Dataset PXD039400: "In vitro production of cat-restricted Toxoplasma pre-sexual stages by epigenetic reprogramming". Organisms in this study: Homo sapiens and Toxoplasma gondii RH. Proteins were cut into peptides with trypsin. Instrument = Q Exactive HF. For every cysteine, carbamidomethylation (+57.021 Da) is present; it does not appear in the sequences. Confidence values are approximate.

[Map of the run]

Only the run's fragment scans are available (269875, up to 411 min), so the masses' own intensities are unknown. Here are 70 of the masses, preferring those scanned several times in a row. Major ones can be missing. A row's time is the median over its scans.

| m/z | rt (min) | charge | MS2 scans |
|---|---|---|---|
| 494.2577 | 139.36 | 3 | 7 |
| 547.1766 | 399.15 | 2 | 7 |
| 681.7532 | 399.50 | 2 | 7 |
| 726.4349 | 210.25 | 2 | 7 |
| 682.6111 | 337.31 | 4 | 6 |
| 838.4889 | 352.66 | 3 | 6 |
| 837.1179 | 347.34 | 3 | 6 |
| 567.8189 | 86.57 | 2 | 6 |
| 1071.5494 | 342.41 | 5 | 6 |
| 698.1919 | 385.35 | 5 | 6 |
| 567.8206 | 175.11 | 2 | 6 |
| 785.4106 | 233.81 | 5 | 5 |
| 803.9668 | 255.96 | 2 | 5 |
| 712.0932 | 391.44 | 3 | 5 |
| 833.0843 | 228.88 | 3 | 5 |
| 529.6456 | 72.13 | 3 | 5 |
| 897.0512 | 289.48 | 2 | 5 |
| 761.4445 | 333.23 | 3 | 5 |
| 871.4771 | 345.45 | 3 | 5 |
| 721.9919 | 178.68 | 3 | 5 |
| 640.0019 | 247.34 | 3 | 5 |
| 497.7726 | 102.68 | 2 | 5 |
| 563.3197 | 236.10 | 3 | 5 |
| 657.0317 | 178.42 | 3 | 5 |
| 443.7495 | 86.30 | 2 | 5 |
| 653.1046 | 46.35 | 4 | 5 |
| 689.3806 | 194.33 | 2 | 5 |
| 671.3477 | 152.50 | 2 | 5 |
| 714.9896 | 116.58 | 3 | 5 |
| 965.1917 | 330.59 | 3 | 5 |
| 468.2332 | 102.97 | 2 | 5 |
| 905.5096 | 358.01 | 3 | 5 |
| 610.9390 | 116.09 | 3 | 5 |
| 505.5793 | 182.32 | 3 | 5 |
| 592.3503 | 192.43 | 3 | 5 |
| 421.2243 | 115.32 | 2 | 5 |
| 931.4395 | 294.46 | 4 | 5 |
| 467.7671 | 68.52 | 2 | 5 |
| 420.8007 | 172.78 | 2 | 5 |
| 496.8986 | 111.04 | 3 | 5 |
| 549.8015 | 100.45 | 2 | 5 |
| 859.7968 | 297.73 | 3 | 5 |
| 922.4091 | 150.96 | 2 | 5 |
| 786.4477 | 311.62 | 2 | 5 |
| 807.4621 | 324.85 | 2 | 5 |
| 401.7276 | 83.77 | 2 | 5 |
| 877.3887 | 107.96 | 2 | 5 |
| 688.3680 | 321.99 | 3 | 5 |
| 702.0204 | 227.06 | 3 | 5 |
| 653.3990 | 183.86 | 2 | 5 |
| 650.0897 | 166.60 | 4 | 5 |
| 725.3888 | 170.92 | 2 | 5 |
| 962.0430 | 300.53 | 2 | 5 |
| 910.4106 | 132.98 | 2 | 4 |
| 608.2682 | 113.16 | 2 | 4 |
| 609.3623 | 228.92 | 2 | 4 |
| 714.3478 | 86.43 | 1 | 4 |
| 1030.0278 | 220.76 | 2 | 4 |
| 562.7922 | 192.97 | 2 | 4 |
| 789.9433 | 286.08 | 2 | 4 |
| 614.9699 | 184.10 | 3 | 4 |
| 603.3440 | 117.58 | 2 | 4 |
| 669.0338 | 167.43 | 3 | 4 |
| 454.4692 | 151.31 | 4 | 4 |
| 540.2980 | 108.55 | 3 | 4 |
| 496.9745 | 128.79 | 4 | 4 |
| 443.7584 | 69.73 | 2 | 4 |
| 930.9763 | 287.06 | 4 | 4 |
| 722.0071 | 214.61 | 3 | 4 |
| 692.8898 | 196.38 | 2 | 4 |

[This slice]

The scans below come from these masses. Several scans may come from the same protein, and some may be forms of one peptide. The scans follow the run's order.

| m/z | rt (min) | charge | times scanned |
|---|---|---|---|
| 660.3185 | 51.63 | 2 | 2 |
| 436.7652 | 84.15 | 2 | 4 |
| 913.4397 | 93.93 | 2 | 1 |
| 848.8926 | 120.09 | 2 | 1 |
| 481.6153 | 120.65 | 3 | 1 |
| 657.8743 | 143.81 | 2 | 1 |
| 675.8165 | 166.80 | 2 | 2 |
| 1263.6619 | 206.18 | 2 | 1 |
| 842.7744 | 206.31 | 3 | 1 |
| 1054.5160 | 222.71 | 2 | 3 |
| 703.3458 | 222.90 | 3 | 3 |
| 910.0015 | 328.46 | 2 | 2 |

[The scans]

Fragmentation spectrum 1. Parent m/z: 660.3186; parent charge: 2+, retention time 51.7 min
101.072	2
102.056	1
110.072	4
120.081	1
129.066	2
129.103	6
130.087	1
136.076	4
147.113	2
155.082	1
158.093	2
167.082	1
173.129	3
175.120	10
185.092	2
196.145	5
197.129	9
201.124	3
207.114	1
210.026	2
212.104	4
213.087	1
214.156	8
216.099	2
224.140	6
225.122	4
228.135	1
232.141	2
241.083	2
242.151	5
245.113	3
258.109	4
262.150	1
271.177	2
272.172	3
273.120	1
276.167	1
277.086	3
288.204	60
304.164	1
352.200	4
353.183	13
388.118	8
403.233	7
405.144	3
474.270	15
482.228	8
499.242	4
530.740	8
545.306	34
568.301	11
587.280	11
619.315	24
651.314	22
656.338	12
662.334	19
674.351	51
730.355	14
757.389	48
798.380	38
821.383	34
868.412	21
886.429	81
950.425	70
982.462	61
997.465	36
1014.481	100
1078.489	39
Suggested sequence: QLQEM(ox)EAADLR
Reliability: 99%
Protein: DnaK family protein (BN1205_067845, V4ZFG5, Toxoplasma gondii)
Peak identities: 101.07 [a1] | 102.06 [immonium E] | 158.09 [y1-NH3] | 175.12 [y1] | 214.16 [a2] | 224.14 [b2-H2O] | 225.12 [b2-NH3] | 242.15 [b2] | 258.11 [int(QE)] | 271.18 [y2-NH3] | 277.09 [int(EM(ox))] | 288.20 [y2] | 352.20 [b3-H2O] | 353.18 [b3-NH3] | 403.23 [y3] | 405.14 [int(QEM(ox))] | 474.27 [y4] | 482.23 [b4-NH3] | 530.74 [y9-H2O++] | 545.31 [y5] | 587.28 [y10-H2O++] | 651.31 [precursor-H2O++] | 656.34 [y6-H2O] | 674.35 [y6] | 757.39 [y7-CH4SO] | 821.38 [y7] | 886.43 [y8-CH4SO] | 950.43 [y8] | 1078.49 [y9]

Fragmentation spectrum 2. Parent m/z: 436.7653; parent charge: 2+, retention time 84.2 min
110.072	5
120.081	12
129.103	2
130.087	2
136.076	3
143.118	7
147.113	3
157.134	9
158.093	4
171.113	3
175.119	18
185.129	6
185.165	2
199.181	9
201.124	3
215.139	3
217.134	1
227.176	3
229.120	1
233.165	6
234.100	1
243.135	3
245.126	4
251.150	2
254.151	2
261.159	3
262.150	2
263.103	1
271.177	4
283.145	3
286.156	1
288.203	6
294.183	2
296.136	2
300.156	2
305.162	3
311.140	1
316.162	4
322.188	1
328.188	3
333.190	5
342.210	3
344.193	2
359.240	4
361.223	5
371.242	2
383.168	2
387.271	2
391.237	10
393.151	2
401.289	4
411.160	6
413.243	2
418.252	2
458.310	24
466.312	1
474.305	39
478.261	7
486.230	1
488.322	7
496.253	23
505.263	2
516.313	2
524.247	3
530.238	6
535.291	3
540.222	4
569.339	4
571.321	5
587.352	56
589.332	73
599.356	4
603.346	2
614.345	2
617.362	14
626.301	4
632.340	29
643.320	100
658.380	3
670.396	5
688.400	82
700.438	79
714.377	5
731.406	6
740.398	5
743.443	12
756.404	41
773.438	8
Suggested sequence: ALVDLVSR
Reliability: 99%
Protein: DnaK family protein (BN1205_067845, V4ZFG5, Toxoplasma gondii)
Peak identities: 157.13 [a2] | 158.09 [y1-NH3] | 175.12 [y1] | 185.13 [b2] | 245.13 [y2-NH3] | 262.15 [y2] | 328.19 [int(LVD)] | 344.19 [y3-NH3] | 361.22 [y3] | 474.31 [y4] | 571.32 [y5-H2O] | 589.33 [y5] | 670.40 [y6-H2O] | 688.40 [y6]

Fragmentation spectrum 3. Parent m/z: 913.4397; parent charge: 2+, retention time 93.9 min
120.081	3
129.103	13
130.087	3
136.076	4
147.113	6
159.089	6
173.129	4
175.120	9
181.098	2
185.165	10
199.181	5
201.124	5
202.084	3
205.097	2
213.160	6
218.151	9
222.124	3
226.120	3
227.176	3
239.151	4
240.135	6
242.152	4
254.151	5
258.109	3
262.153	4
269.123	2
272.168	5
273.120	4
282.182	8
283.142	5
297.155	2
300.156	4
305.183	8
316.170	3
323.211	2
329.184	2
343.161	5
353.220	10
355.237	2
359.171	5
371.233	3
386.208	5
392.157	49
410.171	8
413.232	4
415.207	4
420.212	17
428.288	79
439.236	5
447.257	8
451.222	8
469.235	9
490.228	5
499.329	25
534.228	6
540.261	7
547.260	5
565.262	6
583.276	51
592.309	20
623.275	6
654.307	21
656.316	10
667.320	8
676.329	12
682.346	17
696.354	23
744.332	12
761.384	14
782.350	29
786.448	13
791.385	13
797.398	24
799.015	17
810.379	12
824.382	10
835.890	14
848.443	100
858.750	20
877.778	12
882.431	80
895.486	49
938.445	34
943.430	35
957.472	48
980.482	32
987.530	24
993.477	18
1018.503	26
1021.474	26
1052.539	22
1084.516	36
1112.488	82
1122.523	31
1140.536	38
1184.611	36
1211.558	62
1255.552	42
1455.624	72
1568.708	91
Suggested sequence: KQLEADEEWIYDSAK picked at isotope +1
Reliability: 99%
Protein: DnaK family protein (BN1205_067845, V4ZFG5, Toxoplasma gondii)
Peak identities: 129.10 [y1-H2O] | 130.09 [y1-NH3] | 136.08 [immonium Y] | 147.11 [y1] | 159.09 [immonium W] | 201.12 [y2-NH3] | 218.15 [y2] | 239.15 [b2-H2O] | 240.14 [b2-NH3] | 305.18 [y3] | 353.22 [b3-NH3] | 420.21 [y4] | 565.26 [b9++] | 583.28 [y5] | 696.35 [y6] | 882.43 [y7] | 943.43 [b8] | 993.48 [y8-H2O] | 1112.49 [b9-NH3] | 1122.52 [y9-H2O] | 1140.54 [y9] | 1255.55 [y10] | 1455.62 [y12] | 1568.71 [y13]

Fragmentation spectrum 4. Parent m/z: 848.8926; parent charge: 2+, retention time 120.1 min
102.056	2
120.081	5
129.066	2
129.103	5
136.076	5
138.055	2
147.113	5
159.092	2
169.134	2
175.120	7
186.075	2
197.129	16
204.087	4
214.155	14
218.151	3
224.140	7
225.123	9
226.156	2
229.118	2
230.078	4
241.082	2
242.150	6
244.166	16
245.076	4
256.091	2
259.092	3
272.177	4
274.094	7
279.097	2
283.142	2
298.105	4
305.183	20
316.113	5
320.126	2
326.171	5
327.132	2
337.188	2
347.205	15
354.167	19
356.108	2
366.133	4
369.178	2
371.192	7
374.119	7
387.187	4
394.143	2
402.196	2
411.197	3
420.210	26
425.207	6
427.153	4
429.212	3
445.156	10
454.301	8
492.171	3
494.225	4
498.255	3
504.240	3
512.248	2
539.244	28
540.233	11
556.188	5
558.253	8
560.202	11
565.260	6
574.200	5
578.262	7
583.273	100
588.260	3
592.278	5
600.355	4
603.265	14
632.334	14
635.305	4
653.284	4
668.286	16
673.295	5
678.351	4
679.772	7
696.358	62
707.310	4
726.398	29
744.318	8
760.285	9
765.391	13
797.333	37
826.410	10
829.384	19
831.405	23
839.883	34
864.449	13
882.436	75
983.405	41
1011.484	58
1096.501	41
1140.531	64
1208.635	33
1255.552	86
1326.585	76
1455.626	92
Suggested sequence: QLEADEEWIYDSAK
Reliability: 99%
Protein: DnaK family protein (BN1205_067845, V4ZFG5, Toxoplasma gondii)
Peak identities: 102.06 [immonium E] | 129.10 [y1-H2O] | 136.08 [immonium Y] | 147.11 [y1] | 159.09 [immonium W] | 214.16 [a2] | 218.15 [y2] | 224.14 [b2-H2O] | 225.12 [b2-NH3] | 241.08 [int(EE-H2O)] | 242.15 [b2] | 245.08 [int(DE)] | 259.09 [int(EE)] | 279.10 [int(YD)] | 298.11 [int(EAD-H2O)] | 305.18 [y3] | 316.11 [int(EAD)] | 354.17 [b3-NH3] | 356.11 [int(DEE-H2O)] | 366.13 [int(YDS)] | 371.19 [b3] | 374.12 [int(DEE)] | 402.20 [y4-H2O] | 420.21 [y4] | 425.21 [b4-NH3] | 429.21 [int(EWI)] | 445.16 [int(EADE)] | 539.24 [b5-H2O] | 540.23 [b5-NH3] | 558.25 [int(EEWI)] | 560.20 [int(DEEW)] | 565.26 [y5-H2O] | 578.26 [int(WIYD)] | 583.27 [y5] | 592.28 [int(EWIY)] | 668.29 [b6-H2O] | 678.35 [y6-H2O] | 696.36 [y6] | 797.33 [b7-H2O] | 839.88 [precursor-H2O++] | 882.44 [y7] | 983.41 [b8-H2O] | 1011.48 [y8] | 1096.50 [b9-H2O] | 1140.53 [y9] | 1255.55 [y10] | 1326.59 [y11] | 1455.63 [y12]

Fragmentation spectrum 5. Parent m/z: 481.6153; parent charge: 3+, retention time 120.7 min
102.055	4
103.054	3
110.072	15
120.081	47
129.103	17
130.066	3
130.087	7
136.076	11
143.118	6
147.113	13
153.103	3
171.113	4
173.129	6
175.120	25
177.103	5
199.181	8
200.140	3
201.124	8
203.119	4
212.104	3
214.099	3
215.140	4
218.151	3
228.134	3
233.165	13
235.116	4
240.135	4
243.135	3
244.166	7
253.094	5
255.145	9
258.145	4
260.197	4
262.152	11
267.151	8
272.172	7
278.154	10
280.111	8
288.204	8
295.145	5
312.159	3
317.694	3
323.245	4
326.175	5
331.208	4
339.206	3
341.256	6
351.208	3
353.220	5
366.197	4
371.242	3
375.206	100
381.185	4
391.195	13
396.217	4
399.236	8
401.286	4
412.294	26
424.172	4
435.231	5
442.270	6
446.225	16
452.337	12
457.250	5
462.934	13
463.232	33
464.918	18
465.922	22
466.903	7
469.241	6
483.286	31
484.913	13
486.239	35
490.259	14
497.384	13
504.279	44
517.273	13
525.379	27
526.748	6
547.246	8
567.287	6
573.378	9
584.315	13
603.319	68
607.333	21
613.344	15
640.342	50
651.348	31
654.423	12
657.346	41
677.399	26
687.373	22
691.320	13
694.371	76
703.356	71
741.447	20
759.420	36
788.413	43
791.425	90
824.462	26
Suggested sequence: KLVALESVVEPMK
Reliability: 99%
Protein: DnaK family protein (BN1205_067845, V4ZFG5, Toxoplasma gondii)
Peak identities: 102.06 [immonium E] | 129.10 [y1-H2O] | 130.09 [y1-NH3] | 147.11 [y1] | 278.15 [y2] | 323.25 [b3-H2O] | 326.18 [int(VEP)] | 341.26 [b3] | 375.21 [y3] | 412.29 [b4] | 486.24 [y4-H2O] | 497.38 [a5] | 525.38 [b5] | 603.32 [y5] | 654.42 [b6] | 741.45 [b7]

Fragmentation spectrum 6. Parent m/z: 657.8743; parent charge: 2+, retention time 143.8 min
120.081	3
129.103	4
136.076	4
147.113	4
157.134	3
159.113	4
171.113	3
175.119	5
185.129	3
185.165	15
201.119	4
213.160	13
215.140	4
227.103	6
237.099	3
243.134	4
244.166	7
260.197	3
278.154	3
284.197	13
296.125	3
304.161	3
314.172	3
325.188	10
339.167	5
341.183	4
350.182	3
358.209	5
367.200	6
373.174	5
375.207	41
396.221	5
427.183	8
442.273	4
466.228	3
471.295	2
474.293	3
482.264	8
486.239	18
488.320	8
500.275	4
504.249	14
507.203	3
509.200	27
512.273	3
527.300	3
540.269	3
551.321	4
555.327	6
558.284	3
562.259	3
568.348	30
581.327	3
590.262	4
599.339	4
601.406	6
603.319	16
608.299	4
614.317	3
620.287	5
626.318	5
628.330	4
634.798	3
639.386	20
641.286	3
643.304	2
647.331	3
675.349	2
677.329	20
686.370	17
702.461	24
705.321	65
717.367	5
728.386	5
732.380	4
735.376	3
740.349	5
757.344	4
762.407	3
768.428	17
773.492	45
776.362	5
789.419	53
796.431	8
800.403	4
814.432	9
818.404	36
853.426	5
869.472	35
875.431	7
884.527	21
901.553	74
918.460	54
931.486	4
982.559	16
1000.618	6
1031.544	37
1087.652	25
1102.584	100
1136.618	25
Against scan 5, the neutral mass is about 128.09 Da lighter. Recurring here: that scan's y1, y2, y3 and y5. Shifted by that mass: that scan's b3 to 213.16 (b2 here), b4 to 284.20 (b3 here).
Suggested sequence: LVALESVVEPMK
Reliability: 99%
Protein: DnaK family protein (BN1205_067845, V4ZFG5, Toxoplasma gondii)
Peak identities: 129.10 [y1-H2O] | 147.11 [y1] | 185.17 [a2] | 213.16 [b2] | 278.15 [y2] | 284.20 [b3] | 314.17 [int(ALE)] | 375.21 [y3] | 486.24 [y4-H2O] | 504.25 [y4] | 603.32 [y5] | 789.42 [y7] | 918.46 [y8] | 1031.54 [y9] | 1102.58 [y10]

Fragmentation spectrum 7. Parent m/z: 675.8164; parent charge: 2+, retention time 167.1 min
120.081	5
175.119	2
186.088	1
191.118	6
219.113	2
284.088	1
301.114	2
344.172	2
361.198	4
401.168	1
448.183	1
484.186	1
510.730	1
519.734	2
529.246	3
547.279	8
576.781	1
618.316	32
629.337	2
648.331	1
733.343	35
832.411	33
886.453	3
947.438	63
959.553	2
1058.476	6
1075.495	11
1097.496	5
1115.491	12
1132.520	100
Suggested sequence: AFGQDVDAWWR
Reliability: 99%
Protein: DnaK family protein (BN1205_067845, V4ZFG5, Toxoplasma gondii)
Peak identities: 120.08 [immonium F] | 175.12 [y1] | 186.09 [int(GQ)] | 191.12 [a2] | 219.11 [b2] | 301.11 [int(GQD)] | 344.17 [y2-NH3] | 361.20 [y2] | 401.17 [int(DVDA)] | 448.18 [int(FGQD)] | 529.25 [y8-H2O++] | 547.28 [y3] | 618.32 [y4] | 733.34 [y5] | 832.41 [y6] | 947.44 [y7] | 1058.48 [y8-NH3] | 1075.50 [y8] | 1115.49 [y9-NH3] | 1132.52 [y9]

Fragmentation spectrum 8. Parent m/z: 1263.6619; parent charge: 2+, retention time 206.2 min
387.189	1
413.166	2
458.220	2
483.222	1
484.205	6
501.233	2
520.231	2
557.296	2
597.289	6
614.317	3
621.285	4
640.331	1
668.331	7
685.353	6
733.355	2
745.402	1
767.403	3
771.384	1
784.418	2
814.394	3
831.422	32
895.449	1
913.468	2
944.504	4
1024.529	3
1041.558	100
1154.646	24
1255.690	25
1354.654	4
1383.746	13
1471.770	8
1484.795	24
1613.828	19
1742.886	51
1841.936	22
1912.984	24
Suggested sequence: QVSDALAVEETQTLPLPLTSEER
Reliability: 90%
Protein: DnaK family protein (BN1205_067845, V4ZFG5, Toxoplasma gondii)
Peak identities: 387.19 [int(SDAL)] | 413.17 [b4-NH3] | 483.22 [b5-H2O] | 484.21 [b5-NH3] | 501.23 [b5] | 520.23 [y4] | 597.29 [b6-NH3] | 614.32 [b6] | 621.29 [y5] | 668.33 [b7-NH3] | 685.35 [b7] | 767.40 [b8-NH3] | 784.42 [b8] | 814.39 [y7-NH3] | 831.42 [y7] | 895.45 [b9-H2O] | 913.47 [b9] | 944.50 [y8] | 1024.53 [y9-NH3] | 1041.56 [y9] | 1154.65 [y10] | 1255.69 [y11] | 1354.65 [b13-H2O] | 1383.75 [y12] | 1484.80 [y13] | 1613.83 [y14] | 1742.89 [y15] | 1841.94 [y16] | 1912.98 [y17]

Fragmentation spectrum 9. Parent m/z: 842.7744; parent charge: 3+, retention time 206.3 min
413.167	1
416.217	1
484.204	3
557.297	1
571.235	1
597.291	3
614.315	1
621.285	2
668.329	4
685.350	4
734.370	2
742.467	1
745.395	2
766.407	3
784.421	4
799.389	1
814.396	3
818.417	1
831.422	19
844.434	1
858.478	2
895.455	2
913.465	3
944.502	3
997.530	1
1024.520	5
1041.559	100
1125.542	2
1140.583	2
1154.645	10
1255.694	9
Same neutral mass as scan 8, in a different charge state and at about the same time. The peaks in common include scan 8's b8, b9, y5, y7, y8, y9, y10 and y11.
Suggested sequence: QVSDALAVEETQTLPLPLTSEER
Reliability: 99%
Protein: DnaK family protein (BN1205_067845, V4ZFG5, Toxoplasma gondii)
Peak identities: 413.17 [b4-NH3] | 416.22 [y7++] | 484.20 [b5-NH3] | 597.29 [b6-NH3] | 614.32 [b6] | 621.29 [y5] | 668.33 [b7-NH3] | 685.35 [b7] | 734.37 [y6] | 766.41 [b8-H2O] | 784.42 [b8] | 814.40 [y7-NH3] | 831.42 [y7] | 895.46 [b9-H2O] | 913.47 [b9] | 944.50 [y8] | 1041.56 [y9] | 1125.54 [b11-H2O] | 1154.65 [y10] | 1255.69 [y11]

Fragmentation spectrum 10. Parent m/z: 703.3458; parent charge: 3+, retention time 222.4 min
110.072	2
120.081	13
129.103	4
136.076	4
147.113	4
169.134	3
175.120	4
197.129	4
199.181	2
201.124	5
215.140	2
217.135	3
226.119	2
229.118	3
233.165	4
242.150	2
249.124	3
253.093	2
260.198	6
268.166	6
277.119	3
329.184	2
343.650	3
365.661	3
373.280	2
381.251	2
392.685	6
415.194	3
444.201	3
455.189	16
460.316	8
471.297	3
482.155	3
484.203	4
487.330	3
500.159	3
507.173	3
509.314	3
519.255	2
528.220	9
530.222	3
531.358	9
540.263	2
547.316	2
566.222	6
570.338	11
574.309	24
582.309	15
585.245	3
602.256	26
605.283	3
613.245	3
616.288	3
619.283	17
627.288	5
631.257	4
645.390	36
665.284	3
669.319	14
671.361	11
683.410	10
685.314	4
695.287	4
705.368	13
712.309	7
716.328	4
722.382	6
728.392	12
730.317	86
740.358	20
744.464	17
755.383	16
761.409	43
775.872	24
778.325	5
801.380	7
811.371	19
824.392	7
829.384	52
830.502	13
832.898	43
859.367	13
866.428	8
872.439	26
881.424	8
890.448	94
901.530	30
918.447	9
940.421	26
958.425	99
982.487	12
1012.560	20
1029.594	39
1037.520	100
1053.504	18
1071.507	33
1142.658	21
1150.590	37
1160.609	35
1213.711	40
Suggested sequence: TTHDFQVELFEDDASLLK
Reliability: 99%
Protein: DnaK family protein (BN1205_067845, V4ZFG5, Toxoplasma gondii)
Peak identities: 110.07 [immonium H] | 120.08 [immonium F] | 129.10 [y1-H2O] | 147.11 [y1] | 201.12 [int(SL)] | 229.12 [int(VE)] | 249.12 [int(FE-CO)] | 253.09 [int(HD)] | 260.20 [y2] | 277.12 [int(FE)] | 365.66 [b6++] | 373.28 [y3] | 415.19 [b7++] | 455.19 [b4] | 460.32 [y4] | 507.17 [int(FEDD)] | 519.26 [y9++] | 528.22 [int(HDFQ)] | 531.36 [y5] | 602.26 [b5] | 712.31 [b6-H2O] | 730.32 [b6] | 761.41 [y7] | 811.37 [b7-H2O] | 829.38 [b7] | 859.37 [b15-H2O++] | 872.44 [y8-H2O] | 890.45 [y8] | 940.42 [b8-H2O] | 958.43 [b8] | 1037.52 [y9] | 1053.50 [b9-H2O] | 1071.51 [b9] | 1150.59 [y10]

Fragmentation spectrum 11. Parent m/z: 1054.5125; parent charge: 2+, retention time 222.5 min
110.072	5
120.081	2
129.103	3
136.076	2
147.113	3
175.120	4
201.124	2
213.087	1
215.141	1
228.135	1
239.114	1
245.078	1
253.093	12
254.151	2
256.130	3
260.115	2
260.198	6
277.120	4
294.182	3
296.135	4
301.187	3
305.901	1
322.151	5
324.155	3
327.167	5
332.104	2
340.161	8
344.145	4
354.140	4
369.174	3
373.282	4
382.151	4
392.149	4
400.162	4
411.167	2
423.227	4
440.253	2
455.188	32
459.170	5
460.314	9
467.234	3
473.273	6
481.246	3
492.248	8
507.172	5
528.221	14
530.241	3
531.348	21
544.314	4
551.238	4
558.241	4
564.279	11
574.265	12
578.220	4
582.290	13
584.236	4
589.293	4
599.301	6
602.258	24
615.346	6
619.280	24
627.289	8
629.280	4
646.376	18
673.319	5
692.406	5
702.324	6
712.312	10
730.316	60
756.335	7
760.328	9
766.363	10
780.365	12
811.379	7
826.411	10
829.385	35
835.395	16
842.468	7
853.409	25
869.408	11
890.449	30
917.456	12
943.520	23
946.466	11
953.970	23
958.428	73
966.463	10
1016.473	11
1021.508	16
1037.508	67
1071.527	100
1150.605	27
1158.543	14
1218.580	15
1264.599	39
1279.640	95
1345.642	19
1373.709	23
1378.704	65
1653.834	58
Same neutral mass as scan 10, in a different charge state and at about the same time. Recurring here: that scan's y1, y2, y3, y4, y5, y8, y9 and y10.
Suggested sequence: TTHDFQVELFEDDASLLK
Reliability: 99%
Protein: DnaK family protein (BN1205_067845, V4ZFG5, Toxoplasma gondii)
Peak identities: 110.07 [immonium H] | 120.08 [immonium F] | 129.10 [y1-H2O] | 147.11 [y1] | 201.12 [int(SL)] | 228.14 [int(QV)] | 239.11 [int(TH)] | 245.08 [int(ED)] | 253.09 [int(HD)] | 260.20 [y2] | 277.12 [int(FE)] | 322.15 [b3-H2O] | 340.16 [b3] | 354.14 [int(THD)] | 373.28 [y3] | 400.16 [int(HDF)] | 455.19 [b4] | 460.31 [y4] | 507.17 [int(FEDD)] | 528.22 [int(HDFQ)] | 531.35 [y5] | 574.27 [a5] | 602.26 [b5] | 646.38 [y6] | 702.32 [a6] | 712.31 [b6-H2O] | 730.32 [b6] | 811.38 [b7-H2O] | 829.39 [b7] | 890.45 [y8] | 958.43 [b8] | 1037.51 [y9] | 1150.61 [y10] | 1218.58 [b10] | 1279.64 [y11] | 1378.70 [y12] | 1653.83 [y14]

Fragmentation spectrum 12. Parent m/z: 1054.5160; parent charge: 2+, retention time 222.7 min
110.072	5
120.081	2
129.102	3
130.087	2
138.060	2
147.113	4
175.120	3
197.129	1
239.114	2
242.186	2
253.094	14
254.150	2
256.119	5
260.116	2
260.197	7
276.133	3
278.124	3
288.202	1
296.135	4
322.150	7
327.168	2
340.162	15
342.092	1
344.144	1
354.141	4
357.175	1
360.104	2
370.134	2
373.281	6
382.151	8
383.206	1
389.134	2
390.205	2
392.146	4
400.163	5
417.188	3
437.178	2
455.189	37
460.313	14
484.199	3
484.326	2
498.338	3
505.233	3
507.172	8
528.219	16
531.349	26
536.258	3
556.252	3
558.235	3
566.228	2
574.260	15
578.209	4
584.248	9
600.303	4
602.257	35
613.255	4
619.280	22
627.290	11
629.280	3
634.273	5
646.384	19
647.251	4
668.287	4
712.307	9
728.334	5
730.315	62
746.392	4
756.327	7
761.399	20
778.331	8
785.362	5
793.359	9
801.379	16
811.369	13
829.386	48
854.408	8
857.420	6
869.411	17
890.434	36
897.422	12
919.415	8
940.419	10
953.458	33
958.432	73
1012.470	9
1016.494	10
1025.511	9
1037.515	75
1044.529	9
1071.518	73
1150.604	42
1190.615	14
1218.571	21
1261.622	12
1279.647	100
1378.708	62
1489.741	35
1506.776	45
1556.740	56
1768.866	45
Same neutral mass as scan 10, at another charge and at about the same time. Shared peaks include that scan's y2, y3, y4, y5, y7, y8, y9 and y10.
Suggested sequence: TTHDFQVELFEDDASLLK
Reliability: 99%
Protein: DnaK family protein (BN1205_067845, V4ZFG5, Toxoplasma gondii)
Peak identities: 110.07 [immonium H] | 120.08 [immonium F] | 129.10 [y1-H2O] | 130.09 [y1-NH3] | 147.11 [y1] | 239.11 [int(TH)] | 242.19 [y2-H2O] | 253.09 [int(HD)] | 260.20 [y2] | 276.13 [int(FQ)] | 322.15 [b3-H2O] | 340.16 [b3] | 342.09 [int(EDD-H2O)] | 354.14 [int(THD)] | 357.18 [int(QVE)] | 360.10 [int(EDD)] | 373.28 [y3] | 390.21 [int(ELF)] | 392.15 [int(FED)] | 400.16 [int(HDF)] | 437.18 [b4-H2O] | 455.19 [b4] | 460.31 [y4] | 505.23 [int(LFED)] | 507.17 [int(FEDD)] | 528.22 [int(HDFQ)] | 531.35 [y5] | 536.26 [b9++] | 574.26 [a5] | 584.25 [b5-H2O] | 602.26 [b5] | 646.38 [y6] | 712.31 [b6-H2O] | 730.32 [b6] | 761.40 [y7] | 811.37 [b7-H2O] | 829.39 [b7] | 890.43 [y8] | 940.42 [b8-H2O] | 953.46 [y16++] | 958.43 [b8] | 1037.52 [y9] | 1071.52 [b9] | 1150.60 [y10] | 1218.57 [b10] | 1261.62 [y11-H2O] | 1279.65 [y11] | 1378.71 [y12] | 1489.74 [y13-NH3] | 1506.78 [y13] | 1768.87 [y15]

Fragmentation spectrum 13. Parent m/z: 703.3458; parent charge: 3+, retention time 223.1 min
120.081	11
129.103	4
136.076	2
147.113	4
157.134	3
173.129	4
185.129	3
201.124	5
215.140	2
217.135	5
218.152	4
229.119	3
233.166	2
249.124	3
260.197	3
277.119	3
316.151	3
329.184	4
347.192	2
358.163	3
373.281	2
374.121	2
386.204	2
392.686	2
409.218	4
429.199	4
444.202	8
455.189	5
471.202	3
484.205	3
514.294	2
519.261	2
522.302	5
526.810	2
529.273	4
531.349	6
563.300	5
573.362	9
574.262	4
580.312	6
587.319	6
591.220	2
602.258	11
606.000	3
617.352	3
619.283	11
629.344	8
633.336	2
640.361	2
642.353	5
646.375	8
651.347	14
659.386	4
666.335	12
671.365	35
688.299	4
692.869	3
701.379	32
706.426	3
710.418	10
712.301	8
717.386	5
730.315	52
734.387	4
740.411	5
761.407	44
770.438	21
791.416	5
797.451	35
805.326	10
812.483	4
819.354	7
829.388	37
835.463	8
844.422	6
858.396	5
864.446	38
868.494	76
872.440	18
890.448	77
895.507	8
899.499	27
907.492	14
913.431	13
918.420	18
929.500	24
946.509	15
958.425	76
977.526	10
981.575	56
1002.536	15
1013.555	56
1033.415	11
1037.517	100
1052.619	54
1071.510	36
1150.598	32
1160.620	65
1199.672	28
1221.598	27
The same precursor as scan 10. Recurring here: that scan's y2, y3, y5, y7, y8, y9, y9++ and y10.
Suggested sequence: TTHDFQVELFEDDASLLK
Reliability: 99%
Protein: DnaK family protein (BN1205_067845, V4ZFG5, Toxoplasma gondii)
Peak identities: 120.08 [immonium F] | 129.10 [y1-H2O] | 147.11 [y1] | 260.20 [y2] | 373.28 [y3] | 455.19 [b4] | 471.20 [b8-NH3++] | 519.26 [y9++] | 531.35 [y5] | 574.26 [a5] | 602.26 [b5] | 629.34 [y6-NH3] | 646.38 [y6] | 712.30 [b6-H2O] | 730.32 [b6] | 761.41 [y7] | 829.39 [b7] | 872.44 [y8-H2O] | 890.45 [y8] | 958.43 [b8] | 1037.52 [y9] | 1071.51 [b9] | 1150.60 [y10]

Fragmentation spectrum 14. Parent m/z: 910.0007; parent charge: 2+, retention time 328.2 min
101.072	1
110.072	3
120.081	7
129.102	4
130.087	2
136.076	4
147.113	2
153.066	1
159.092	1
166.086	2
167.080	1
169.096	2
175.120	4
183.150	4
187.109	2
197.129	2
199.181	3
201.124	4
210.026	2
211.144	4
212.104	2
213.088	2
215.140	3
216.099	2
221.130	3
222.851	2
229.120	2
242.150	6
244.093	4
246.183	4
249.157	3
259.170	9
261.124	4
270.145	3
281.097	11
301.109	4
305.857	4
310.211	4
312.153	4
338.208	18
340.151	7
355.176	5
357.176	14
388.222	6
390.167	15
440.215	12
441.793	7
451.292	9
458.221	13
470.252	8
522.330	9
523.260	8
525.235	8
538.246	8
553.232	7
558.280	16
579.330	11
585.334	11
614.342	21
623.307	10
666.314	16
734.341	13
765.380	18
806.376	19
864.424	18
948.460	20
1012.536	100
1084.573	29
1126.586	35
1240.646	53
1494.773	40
Suggested sequence: (pyro)-QLLLQDITPYEYLVK
Reliability: 99%
Protein: DnaK family protein (BN1205_067845, V4ZFG5, Toxoplasma gondii)
Peak identities: 101.07 [immonium Q] | 129.10 [y1-H2O] | 130.09 [y1-NH3] | 136.08 [immonium Y] | 147.11 [y1] | 197.13 [a2] | 246.18 [y2] | 310.21 [a3] | 338.21 [b3] | 357.18 [int(LQD)] | 390.17 [int(PYE)] | 451.29 [b4] | 522.33 [y4] | 553.23 [int(PYEY)] | 666.31 [int(PYEYL)] | 765.38 [int(PYEYLV)] | 1012.54 [y8] | 1240.65 [y10]

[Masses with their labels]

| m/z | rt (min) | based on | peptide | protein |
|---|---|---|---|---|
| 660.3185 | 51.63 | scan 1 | QLQEM(ox)EAADLR | DnaK family protein (V4ZFG5) |
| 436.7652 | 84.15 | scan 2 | ALVDLVSR | DnaK family protein (V4ZFG5) |
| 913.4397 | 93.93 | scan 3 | KQLEADEEWIYDSAK picked at isotope +1 | DnaK family protein (V4ZFG5) |
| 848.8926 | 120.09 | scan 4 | QLEADEEWIYDSAK | DnaK family protein (V4ZFG5) |
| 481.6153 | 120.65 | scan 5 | KLVALESVVEPMK | DnaK family protein (V4ZFG5) |
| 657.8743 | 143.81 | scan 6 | LVALESVVEPMK | DnaK family protein (V4ZFG5) |
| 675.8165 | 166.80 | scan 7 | AFGQDVDAWWR | DnaK family protein (V4ZFG5) |
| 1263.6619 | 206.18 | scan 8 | QVSDALAVEETQTLPLPLTSEER | DnaK family protein (V4ZFG5) |
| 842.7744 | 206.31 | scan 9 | QVSDALAVEETQTLPLPLTSEER | DnaK family protein (V4ZFG5) |
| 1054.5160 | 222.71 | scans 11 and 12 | TTHDFQVELFEDDASLLK | DnaK family protein (V4ZFG5) |
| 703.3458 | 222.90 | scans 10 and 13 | TTHDFQVELFEDDASLLK | DnaK family protein (V4ZFG5) |
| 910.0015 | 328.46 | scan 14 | (pyro)-QLLLQDITPYEYLVK | DnaK family protein (V4ZFG5) |

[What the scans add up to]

- Scans 1, 2, 3, 4, 5, 6, 7, 8, 9, 10, 11, 12, 13 and 14: 10 peptides of DnaK family protein (BN1205_067845, V4ZFG5, Toxoplasma gondii). These scans cover residues 481-495, 539-556, 665-687, 693-703, 744-758, 768-780, 799-806 and 827-837 of its 955 residues.